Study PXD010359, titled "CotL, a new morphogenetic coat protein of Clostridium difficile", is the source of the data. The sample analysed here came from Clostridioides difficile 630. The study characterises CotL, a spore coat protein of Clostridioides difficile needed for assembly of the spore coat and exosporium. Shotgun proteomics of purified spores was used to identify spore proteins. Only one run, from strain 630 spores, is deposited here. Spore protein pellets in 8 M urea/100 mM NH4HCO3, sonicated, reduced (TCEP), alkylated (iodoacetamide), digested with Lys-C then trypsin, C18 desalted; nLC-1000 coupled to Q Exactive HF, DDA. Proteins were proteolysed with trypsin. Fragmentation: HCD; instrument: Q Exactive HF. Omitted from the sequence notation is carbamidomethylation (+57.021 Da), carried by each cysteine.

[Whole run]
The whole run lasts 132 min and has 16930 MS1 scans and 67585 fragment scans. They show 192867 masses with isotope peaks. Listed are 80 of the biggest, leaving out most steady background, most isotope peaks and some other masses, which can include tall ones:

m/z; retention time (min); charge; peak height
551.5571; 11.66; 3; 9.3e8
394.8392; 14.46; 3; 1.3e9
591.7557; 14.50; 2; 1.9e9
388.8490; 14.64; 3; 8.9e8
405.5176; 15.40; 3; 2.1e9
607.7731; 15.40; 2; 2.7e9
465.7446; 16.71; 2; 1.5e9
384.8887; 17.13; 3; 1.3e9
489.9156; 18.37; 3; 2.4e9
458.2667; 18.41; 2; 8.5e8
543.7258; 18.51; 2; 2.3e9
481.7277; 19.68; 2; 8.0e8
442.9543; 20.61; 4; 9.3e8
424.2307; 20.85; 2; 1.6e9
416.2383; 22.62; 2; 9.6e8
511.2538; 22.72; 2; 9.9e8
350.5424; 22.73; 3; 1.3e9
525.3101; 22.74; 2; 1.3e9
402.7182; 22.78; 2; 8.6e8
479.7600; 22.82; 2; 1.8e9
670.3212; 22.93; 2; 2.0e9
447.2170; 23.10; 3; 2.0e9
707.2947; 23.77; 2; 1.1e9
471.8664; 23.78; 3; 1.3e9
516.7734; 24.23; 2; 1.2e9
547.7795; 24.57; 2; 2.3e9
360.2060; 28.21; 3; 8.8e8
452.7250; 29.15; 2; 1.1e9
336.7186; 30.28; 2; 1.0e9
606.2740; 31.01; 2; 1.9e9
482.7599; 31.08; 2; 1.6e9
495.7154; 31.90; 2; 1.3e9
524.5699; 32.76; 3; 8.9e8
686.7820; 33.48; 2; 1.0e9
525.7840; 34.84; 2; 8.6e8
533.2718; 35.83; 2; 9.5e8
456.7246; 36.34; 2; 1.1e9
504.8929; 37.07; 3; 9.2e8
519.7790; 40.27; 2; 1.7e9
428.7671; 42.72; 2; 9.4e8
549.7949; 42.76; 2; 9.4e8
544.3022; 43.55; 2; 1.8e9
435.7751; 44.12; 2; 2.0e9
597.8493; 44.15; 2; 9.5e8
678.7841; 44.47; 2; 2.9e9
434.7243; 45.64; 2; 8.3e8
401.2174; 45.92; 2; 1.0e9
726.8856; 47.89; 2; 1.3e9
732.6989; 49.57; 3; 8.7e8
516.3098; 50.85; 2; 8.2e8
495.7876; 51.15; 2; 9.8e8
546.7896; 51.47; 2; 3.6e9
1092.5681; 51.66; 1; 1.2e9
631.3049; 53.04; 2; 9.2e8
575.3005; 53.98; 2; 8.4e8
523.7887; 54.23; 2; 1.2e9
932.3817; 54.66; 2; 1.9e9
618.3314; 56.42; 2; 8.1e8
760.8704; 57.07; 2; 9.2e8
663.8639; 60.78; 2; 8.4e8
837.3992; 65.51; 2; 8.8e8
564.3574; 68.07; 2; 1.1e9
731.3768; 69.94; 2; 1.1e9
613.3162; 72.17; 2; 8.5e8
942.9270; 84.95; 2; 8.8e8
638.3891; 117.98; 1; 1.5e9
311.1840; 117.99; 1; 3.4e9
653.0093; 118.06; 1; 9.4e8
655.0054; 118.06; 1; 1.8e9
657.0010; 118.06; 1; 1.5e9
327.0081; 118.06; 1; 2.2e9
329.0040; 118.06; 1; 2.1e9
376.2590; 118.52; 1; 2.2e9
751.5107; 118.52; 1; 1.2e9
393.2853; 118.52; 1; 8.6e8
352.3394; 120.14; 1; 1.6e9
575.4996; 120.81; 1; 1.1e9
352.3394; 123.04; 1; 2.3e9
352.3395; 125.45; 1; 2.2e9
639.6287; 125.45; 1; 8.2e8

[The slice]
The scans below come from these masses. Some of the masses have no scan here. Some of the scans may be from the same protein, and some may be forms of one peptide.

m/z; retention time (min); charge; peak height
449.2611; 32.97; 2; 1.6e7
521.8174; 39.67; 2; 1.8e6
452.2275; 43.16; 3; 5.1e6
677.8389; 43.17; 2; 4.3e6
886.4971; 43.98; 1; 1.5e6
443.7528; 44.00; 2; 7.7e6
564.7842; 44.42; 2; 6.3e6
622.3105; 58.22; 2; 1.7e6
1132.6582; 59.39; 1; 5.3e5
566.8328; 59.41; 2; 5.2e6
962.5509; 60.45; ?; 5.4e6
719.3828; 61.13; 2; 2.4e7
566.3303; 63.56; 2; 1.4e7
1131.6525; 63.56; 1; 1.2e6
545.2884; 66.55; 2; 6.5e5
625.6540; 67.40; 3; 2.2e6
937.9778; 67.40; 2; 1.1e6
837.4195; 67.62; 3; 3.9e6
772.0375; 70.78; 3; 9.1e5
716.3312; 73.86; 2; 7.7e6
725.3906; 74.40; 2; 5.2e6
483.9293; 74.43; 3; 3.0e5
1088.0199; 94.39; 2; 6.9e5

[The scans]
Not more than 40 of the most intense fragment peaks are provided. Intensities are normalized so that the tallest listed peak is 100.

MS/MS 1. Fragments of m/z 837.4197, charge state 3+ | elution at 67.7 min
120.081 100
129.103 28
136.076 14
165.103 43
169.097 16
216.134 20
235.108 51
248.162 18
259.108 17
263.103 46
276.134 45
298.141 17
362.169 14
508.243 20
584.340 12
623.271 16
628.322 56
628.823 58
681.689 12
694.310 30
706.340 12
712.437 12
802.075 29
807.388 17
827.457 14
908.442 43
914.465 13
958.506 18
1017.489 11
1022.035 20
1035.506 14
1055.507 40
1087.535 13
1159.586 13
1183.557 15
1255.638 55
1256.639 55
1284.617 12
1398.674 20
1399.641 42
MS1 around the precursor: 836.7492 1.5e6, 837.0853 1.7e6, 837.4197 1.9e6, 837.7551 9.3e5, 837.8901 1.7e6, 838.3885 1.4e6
Peptide call: no reliable match

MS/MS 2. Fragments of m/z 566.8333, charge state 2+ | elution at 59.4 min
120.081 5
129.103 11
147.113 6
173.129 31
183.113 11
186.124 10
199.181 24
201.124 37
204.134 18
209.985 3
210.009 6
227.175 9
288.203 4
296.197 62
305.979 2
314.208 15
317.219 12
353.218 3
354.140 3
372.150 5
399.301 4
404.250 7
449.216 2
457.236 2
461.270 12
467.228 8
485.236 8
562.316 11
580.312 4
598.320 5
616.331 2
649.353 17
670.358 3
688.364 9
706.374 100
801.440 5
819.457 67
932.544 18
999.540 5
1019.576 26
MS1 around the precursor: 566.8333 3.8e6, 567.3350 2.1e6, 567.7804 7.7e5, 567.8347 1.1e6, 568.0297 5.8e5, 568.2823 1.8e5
Peptide call: ISILGSTGSIGK (99%)
Protein: 1-deoxy-D-xylulose 5-phosphate reductoisomerase (dxr, Q185R8)
Marked peaks:
mz,ion
147.113,y1
204.134,y2
317.219,y3
404.250,y4
461.270,y5
562.316,y6
649.353,y7
706.374,y8
819.457,y9
932.544,y10
1019.576,y11
201.124,b2
314.208,b3
129.103,y1-H2O
186.124,y2-H2O
688.364,y8-H2O
801.440,y9-H2O
183.113,b2-H2O
296.197,b3-H2O
173.129,a2
199.181,internal IL-CO
227.175,internal IL

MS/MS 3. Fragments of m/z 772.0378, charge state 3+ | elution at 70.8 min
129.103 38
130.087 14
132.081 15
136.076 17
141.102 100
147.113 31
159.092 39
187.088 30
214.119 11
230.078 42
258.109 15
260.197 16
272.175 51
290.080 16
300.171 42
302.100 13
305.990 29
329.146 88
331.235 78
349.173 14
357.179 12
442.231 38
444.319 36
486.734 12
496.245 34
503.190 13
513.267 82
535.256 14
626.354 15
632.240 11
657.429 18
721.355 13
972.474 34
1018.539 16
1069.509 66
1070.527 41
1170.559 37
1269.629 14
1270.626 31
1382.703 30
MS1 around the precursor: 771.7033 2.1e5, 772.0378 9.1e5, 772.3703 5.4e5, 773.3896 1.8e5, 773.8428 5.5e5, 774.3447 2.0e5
Peptide call: LWECENVIVTPHNSWVSDK with an M+1 precursor (98%)
Protein: D-isomer specific 2-hydroxyacid dehydrogenase (CD630_33100, Q180F5)
Marked peaks:
mz,ion
147.113,y1
349.173,y3
721.355,y6
486.734,y8++
1069.509,y9
535.256,y9++
1170.559,y10
1269.629,y11
1382.703,y12
300.171,b2
129.103,y1-H2O
130.087,y1-NH3
272.175,a2
503.190,internal CENV
159.092,W immonium
1270.626,y11 M+1

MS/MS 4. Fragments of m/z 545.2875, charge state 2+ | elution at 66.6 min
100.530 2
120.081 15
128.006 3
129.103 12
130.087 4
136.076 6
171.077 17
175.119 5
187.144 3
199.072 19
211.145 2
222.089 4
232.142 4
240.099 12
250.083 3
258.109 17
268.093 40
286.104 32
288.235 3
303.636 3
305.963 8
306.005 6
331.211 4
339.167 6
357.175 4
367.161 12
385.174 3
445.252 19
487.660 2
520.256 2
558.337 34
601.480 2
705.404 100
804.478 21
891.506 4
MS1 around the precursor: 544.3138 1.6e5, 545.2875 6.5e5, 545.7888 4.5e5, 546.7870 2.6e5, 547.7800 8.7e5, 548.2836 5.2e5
Peptide call: [+26.0157]-DGSVFINVGR (85%); else other (15%)
Protein: D-isomer specific 2-hydroxyacid dehydrogenase (CD630_33100, Q180F5)
Marked peaks:
mz,ion
175.119,y1
232.142,y2
331.211,y3
445.252,y4
558.337,y5
705.404,y6
804.478,y7
891.506,y8
199.072,b2
286.104,b3
385.174,b4
268.093,b3-H2O
367.161,b4-H2O
171.077,a2
258.109,a3
357.175,a4
120.081,F immonium

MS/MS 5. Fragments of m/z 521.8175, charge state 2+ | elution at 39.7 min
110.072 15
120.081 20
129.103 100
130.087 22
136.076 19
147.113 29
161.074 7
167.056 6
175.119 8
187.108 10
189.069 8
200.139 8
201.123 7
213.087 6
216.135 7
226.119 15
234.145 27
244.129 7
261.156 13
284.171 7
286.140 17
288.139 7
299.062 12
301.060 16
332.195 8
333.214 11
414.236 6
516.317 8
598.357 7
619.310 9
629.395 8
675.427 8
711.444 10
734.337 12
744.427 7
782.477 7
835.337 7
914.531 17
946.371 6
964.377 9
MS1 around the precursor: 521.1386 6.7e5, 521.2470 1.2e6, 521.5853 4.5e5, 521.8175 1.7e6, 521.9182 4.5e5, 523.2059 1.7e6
Peptide call: KGIDIALANK (99%)
Protein: 1-deoxy-D-xylulose 5-phosphate reductoisomerase (dxr, Q185R8)
Marked peaks:
mz,ion
147.113,y1
261.156,y2
332.195,y3
516.317,y5
629.395,y6
744.427,y7
914.531,y9
414.236,b4
598.357,b6
711.444,b7
782.477,b8
129.103,y1-H2O
130.087,y1-NH3
244.129,y2-NH3
286.140,internal GID

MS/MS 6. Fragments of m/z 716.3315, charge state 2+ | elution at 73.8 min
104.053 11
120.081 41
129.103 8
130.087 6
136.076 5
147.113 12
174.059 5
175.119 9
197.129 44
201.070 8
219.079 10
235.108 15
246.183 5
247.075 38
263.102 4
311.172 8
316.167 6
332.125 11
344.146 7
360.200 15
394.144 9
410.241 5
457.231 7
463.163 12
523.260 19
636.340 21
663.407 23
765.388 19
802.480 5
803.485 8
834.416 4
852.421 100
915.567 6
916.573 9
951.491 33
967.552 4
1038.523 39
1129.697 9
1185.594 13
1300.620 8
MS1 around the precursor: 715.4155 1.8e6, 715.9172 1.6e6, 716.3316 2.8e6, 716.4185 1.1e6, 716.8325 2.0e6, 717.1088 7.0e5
Peptide call: MDFSVSELYGQR (99%)
Protein: D-isomer specific 2-hydroxyacid dehydrogenase (CD630_33100, Q180F5)
Marked peaks:
mz,ion
175.119,y1
360.200,y3
523.260,y4
765.388,y6
852.421,y7
951.491,y8
1038.523,y9
1185.594,y10
1300.620,y11
247.075,b2
394.144,b3
834.416,y7-H2O
463.163,b4-H2O
219.079,a2
235.108,internal FS
263.102,internal DF
104.053,M immonium
120.081,F immonium
136.076,Y immonium

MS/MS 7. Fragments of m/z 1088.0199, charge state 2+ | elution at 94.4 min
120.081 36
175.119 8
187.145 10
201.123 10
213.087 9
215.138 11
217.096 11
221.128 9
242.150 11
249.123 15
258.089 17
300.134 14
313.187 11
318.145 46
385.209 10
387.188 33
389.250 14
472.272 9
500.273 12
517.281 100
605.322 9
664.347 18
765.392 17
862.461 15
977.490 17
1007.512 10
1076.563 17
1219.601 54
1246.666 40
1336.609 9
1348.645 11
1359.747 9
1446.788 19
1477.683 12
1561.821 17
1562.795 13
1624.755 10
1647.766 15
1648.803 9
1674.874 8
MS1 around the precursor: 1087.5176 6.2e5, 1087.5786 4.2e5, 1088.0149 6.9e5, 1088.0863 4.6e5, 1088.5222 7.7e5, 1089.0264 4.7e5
Peptide call: FSTLTFEEPDLETFPCLK with an M+1 precursor (90%)
Protein: 1-deoxy-D-xylulose 5-phosphate reductoisomerase (dxr, Q185R8)
Marked peaks:
mz,ion
517.281,y4
664.347,y5
765.392,y6
1007.512,y8
1219.601,y10
1348.645,y11
1477.683,y12
1624.755,y13
217.096,b2-H2O
318.145,b3-H2O
187.145,internal TL-CO
213.087,internal PD
215.138,internal TL
221.128,internal TF-CO
249.123,internal TF
258.089,internal PC
120.081,F immonium

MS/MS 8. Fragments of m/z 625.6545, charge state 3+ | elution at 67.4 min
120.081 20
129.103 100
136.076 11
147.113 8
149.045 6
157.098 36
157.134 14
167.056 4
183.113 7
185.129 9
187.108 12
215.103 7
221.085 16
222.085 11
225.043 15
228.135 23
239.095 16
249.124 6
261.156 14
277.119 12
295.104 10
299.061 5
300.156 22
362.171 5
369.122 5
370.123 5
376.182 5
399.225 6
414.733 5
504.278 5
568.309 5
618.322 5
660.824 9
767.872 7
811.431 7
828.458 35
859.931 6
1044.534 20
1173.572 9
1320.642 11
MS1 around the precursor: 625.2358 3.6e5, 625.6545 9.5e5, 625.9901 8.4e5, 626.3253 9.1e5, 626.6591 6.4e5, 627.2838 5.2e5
Peptide call: GVALDVFESEPLNKDNK (99%)
Protein: D-isomer specific 2-hydroxyacid dehydrogenase (CD630_33100, Q180F5)
Marked peaks:
mz,ion
147.113,y1
261.156,y2
376.182,y3
504.278,y4
618.322,y5
828.458,y7
414.733,y7++
1044.534,y9
1173.572,y10
1320.642,y11
660.824,y11++
767.872,y13++
859.931,y15++
157.098,b2
228.135,b3
811.431,y7-NH3
129.103,a2
157.134,internal AL-CO
185.129,internal AL
187.108,internal DV-CO
215.103,internal DV
249.124,internal FE-CO
277.119,internal FE
300.156,internal ALD
362.171,internal DVF
399.225,internal VALD
568.309,internal PLNKD
120.081,F immonium

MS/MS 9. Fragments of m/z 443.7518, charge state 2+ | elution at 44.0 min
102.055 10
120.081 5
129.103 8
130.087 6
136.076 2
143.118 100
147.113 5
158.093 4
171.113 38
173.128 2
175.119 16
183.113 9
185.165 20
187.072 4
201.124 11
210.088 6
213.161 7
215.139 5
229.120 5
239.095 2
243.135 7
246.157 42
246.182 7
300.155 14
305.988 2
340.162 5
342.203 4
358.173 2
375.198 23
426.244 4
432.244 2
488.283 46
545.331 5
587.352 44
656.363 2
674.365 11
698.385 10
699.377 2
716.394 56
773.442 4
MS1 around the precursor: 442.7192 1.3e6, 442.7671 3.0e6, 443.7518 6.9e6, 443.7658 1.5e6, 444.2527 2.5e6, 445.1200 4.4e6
Peptide call: GLEVIEAR (99%)
Protein: 1-deoxy-D-xylulose 5-phosphate reductoisomerase (dxr, Q185R8)
Marked peaks:
mz,ion
175.119,y1
246.157,y2
375.198,y3
488.283,y4
587.352,y5
716.394,y6
171.113,b2
300.155,b3
158.093,y1-NH3
358.173,y3-NH3
698.385,y6-H2O
143.118,a2
201.124,internal EV-CO
215.139,internal LE-CO
229.120,internal EV
243.135,internal LE
102.055,E immonium
Another precursor seems to contribute: LVEIGEVK (2+), giving y1 147.113, b2 213.161, y2 246.182, b3 342.203, y4 432.244, y5 545.331, y7 773.442

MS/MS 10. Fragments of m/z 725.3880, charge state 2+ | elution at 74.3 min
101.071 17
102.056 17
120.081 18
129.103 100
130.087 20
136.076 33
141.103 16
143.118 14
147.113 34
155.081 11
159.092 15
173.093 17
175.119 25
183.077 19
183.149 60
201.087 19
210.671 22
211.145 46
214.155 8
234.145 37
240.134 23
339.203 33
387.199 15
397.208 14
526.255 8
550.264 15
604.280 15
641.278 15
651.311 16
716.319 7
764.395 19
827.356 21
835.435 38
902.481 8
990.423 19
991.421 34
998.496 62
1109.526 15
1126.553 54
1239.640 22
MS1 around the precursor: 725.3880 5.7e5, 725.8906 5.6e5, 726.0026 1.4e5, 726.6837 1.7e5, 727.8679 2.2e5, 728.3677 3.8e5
Peptide call: LPIQYALTYPDR (99%)
Protein: 1-deoxy-D-xylulose 5-phosphate reductoisomerase (dxr, Q185R8)
Marked peaks:
mz,ion
175.119,y1
387.199,y3
550.264,y4
651.311,y5
764.395,y6
835.435,y7
998.496,y8
1126.553,y9
1239.640,y10
211.145,b2
1109.526,y9-NH3
183.149,a2
339.203,internal PIQ
101.071,Q immonium
136.076,Y immonium

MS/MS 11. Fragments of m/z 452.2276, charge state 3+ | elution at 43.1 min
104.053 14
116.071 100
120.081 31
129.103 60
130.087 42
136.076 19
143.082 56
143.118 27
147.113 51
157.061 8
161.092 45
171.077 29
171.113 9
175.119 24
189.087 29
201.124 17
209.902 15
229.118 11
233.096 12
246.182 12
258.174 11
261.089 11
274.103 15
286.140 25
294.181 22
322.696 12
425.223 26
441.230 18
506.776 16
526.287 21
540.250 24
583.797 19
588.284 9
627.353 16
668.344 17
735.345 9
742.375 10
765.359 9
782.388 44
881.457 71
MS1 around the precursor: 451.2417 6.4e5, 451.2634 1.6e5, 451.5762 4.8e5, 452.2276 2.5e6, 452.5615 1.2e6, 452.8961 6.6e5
Peptide call: STDGIVNKDMFK (99%)
Protein: D-isomer specific 2-hydroxyacid dehydrogenase (CD630_33100, Q180F5)
Marked peaks:
mz,ion
147.113,y1
294.181,y2
425.223,y3
540.250,y4
668.344,y5
782.388,y6
881.457,y7
441.230,y7++
526.287,y9++
583.797,y10++
189.087,b2
129.103,y1-H2O
130.087,y1-NH3
765.359,y6-NH3
171.077,b2-H2O
161.092,a2
143.118,internal GI-CO
171.113,internal GI
274.103,internal TDG
286.140,internal DGI
104.053,M immonium
120.081,F immonium

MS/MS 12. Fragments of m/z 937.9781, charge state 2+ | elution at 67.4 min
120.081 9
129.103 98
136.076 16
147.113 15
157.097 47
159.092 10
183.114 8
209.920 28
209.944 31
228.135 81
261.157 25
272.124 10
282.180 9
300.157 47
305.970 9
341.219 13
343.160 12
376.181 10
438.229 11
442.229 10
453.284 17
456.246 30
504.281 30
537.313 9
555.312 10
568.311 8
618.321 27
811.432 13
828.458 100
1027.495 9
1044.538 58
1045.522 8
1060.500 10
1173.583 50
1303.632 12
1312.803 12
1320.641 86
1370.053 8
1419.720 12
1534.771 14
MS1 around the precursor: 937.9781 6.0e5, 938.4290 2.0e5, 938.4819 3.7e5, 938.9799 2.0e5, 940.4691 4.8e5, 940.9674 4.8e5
The same neutral mass as scan 8, at another charge and at about the same time. The peaks in common include scan 8's y2, y3, y4, y5, y7, y9, y10 and y11.
Peptide call: GVALDVFESEPLNKDNK (99%)
Protein: D-isomer specific 2-hydroxyacid dehydrogenase (CD630_33100, Q180F5)
Marked peaks:
mz,ion
147.113,y1
261.157,y2
376.181,y3
504.281,y4
618.321,y5
828.458,y7
1044.538,y9
1173.583,y10
1320.641,y11
1419.720,y12
157.097,b2
228.135,b3
341.219,b4
456.246,b5
555.312,b6
811.432,y7-NH3
1027.495,y9-NH3
1303.632,y11-NH3
438.229,b5-H2O
537.313,b6-H2O
129.103,a2
300.157,internal ALD
453.284,internal PLNK
568.311,internal PLNKD
120.081,F immonium

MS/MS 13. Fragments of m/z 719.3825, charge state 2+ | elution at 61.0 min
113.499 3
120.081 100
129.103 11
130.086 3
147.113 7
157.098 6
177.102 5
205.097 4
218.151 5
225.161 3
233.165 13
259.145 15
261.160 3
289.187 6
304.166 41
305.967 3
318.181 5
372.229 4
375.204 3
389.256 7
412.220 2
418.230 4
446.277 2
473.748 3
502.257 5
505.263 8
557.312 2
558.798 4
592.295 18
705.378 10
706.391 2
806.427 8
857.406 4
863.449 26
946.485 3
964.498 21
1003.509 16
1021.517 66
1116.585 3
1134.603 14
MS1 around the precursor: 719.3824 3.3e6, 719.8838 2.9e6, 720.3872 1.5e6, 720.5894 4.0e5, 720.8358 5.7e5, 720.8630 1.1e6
Peptide call: VGFLGTGTISSEAAK (99%)
Protein: D-isomer specific 2-hydroxyacid dehydrogenase (CD630_33100, Q180F5)
Marked peaks:
mz,ion
147.113,y1
218.151,y2
289.187,y3
418.230,y4
505.263,y5
592.295,y6
705.378,y7
806.427,y8
863.449,y9
964.498,y10
1021.517,y11
1134.603,y12
157.098,b2
304.166,b3
130.086,y1-NH3
946.485,y10-H2O
473.748,y10-H2O++
1003.509,y11-H2O
502.257,y11-H2O++
1116.585,y12-H2O
558.798,y12-H2O++
557.312,b6-H2O
129.103,a2
177.102,internal GF-CO
205.097,internal GF
233.165,internal FL-CO
261.160,internal FL
318.181,internal GFL
375.204,internal GFLG
120.081,F immonium

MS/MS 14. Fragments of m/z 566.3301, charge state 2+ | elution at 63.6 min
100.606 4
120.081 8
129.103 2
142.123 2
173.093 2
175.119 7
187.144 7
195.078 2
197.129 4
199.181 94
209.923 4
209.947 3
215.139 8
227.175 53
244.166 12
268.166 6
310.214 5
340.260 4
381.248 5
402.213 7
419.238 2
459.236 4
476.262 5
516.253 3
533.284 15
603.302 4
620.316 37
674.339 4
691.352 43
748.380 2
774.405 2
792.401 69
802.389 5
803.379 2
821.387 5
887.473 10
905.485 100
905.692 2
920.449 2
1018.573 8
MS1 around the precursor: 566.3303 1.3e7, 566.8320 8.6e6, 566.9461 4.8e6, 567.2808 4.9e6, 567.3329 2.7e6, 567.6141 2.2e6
Peptide call: IILTASGGPFR (99%)
Protein: 1-deoxy-D-xylulose 5-phosphate reductoisomerase (dxr, Q185R8)
Marked peaks:
mz,ion
175.119,y1
419.238,y3
476.262,y4
533.284,y5
620.316,y6
691.352,y7
792.401,y8
905.485,y9
1018.573,y10
227.175,b2
340.260,b3
402.213,y3-NH3
459.236,y4-NH3
516.253,y5-NH3
887.473,y9-H2O
199.181,a2
173.093,internal TA
187.144,internal LT-CO
197.129,internal LT-H2O
215.139,internal LT
120.081,F immonium

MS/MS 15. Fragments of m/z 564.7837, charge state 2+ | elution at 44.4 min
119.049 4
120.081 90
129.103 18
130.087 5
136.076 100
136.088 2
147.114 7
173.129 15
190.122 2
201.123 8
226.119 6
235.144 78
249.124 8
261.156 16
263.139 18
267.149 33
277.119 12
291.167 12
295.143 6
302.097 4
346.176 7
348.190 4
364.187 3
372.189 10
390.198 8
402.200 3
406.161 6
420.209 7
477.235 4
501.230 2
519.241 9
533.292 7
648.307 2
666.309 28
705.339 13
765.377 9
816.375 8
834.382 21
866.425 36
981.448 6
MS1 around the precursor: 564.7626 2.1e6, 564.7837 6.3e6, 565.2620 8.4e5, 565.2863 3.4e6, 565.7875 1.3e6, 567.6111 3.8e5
Peptide call: YVTVFEENK (99%)
Protein: 1-deoxy-D-xylulose 5-phosphate reductoisomerase (dxr, Q185R8)
Marked peaks:
mz,ion
147.114,y1
261.156,y2
390.198,y3
519.241,y4
666.309,y5
765.377,y6
866.425,y7
263.139,b2
364.187,b3
129.103,y1-H2O
130.087,y1-NH3
372.189,y3-H2O
501.230,y4-H2O
346.176,b3-H2O
235.144,a2
173.129,internal VT-CO
201.123,internal VT
249.124,internal FE-CO
277.119,internal FE
348.190,internal TVF
406.161,internal FEE
477.235,internal TVFE
120.081,F immonium
136.076,Y immonium
Another precursor seems to contribute: FFEGDIEGSK (2+), giving y3 291.167, b2 295.143, y4 420.209, y5 533.292, y7 705.339, y8 834.382, y9 981.448

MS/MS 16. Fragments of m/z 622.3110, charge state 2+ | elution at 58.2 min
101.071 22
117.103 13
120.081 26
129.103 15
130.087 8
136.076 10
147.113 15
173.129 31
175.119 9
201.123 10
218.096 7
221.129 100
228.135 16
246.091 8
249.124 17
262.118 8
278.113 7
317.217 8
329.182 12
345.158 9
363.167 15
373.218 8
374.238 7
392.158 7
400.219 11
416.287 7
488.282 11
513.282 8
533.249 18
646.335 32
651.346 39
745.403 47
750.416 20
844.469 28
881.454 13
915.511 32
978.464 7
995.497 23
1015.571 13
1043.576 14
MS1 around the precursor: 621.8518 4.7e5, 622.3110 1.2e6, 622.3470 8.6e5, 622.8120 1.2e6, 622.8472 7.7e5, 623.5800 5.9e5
Peptide call: TFNMVYNNLK (99%)
Protein: D-isomer specific 2-hydroxyacid dehydrogenase (CD630_33100, Q180F5)
Marked peaks:
mz,ion
147.113,y1
374.238,y3
488.282,y4
651.346,y5
750.416,y6
881.454,y7
995.497,y8
249.124,b2
363.167,b3
129.103,y1-H2O
130.087,y1-NH3
978.464,y8-NH3
345.158,b3-H2O
221.129,a2
218.096,internal NM-CO
228.135,internal NL
246.091,internal NM
262.118,internal FN
278.113,internal YN
392.158,internal YNN
120.081,F immonium
136.076,Y immonium
Another precursor seems to contribute: SLQAVVLCPTR (2+), giving y1 175.119, b2 201.123, b3 329.182, y3 373.218, b4 400.219, y4 533.249, y5 646.335, y6 745.403, y7 844.469, y8 915.511

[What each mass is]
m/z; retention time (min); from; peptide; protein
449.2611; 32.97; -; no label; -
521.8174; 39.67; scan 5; KGIDIALANK; dxr
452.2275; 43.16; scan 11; STDGIVNKDMFK; D-isomer specific 2-hydroxyacid dehydrogenase (Q180F5)
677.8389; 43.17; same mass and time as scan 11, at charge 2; STDGIVNKDMFK; D-isomer specific 2-hydroxyacid dehydrogenase (Q180F5)
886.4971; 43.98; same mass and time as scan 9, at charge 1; GLEVIEAR; dxr
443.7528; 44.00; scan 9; GLEVIEAR; dxr
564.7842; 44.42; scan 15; YVTVFEENK; dxr
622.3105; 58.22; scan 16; TFNMVYNNLK; D-isomer specific 2-hydroxyacid dehydrogenase (Q180F5)
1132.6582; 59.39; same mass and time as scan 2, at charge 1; ISILGSTGSIGK; dxr
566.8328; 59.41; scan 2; ISILGSTGSIGK; dxr
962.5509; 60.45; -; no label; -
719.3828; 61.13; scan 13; VGFLGTGTISSEAAK; D-isomer specific 2-hydroxyacid dehydrogenase (Q180F5)
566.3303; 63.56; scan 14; IILTASGGPFR; dxr
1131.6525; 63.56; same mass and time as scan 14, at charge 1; IILTASGGPFR; dxr
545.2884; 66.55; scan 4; [+26.0157]-DGSVFINVGR; D-isomer specific 2-hydroxyacid dehydrogenase (Q180F5)
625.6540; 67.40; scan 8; GVALDVFESEPLNKDNK; D-isomer specific 2-hydroxyacid dehydrogenase (Q180F5)
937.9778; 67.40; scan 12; GVALDVFESEPLNKDNK; D-isomer specific 2-hydroxyacid dehydrogenase (Q180F5)
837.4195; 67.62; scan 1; no label; -
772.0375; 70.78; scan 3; LWECENVIVTPHNSWVSDK with an M+1 precursor; D-isomer specific 2-hydroxyacid dehydrogenase (Q180F5)
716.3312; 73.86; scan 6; MDFSVSELYGQR; D-isomer specific 2-hydroxyacid dehydrogenase (Q180F5)
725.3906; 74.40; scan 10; LPIQYALTYPDR; dxr
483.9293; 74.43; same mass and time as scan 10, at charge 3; LPIQYALTYPDR; dxr
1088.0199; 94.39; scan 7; FSTLTFEEPDLETFPCLK with an M+1 precursor; dxr

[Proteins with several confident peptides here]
- Scans 2, 5, 7, 9, 10, 14 and 15: 7 peptides of 1-deoxy-D-xylulose 5-phosphate reductoisomerase (dxr, Q185R8). These scans cover residues 4-15, 53-61, 115-124, 170-180, 218-225, 267-278 and 291-308 of its 384 residues.
- Scans 3, 4, 6, 8, 11, 12, 13 and 16: 7 peptides of D-isomer specific 2-hydroxyacid dehydrogenase (CD630_33100, Q180F5). These scans cover residues 126-152, 202-213, 217-226, 244-279 and 284-293 of its 312 residues.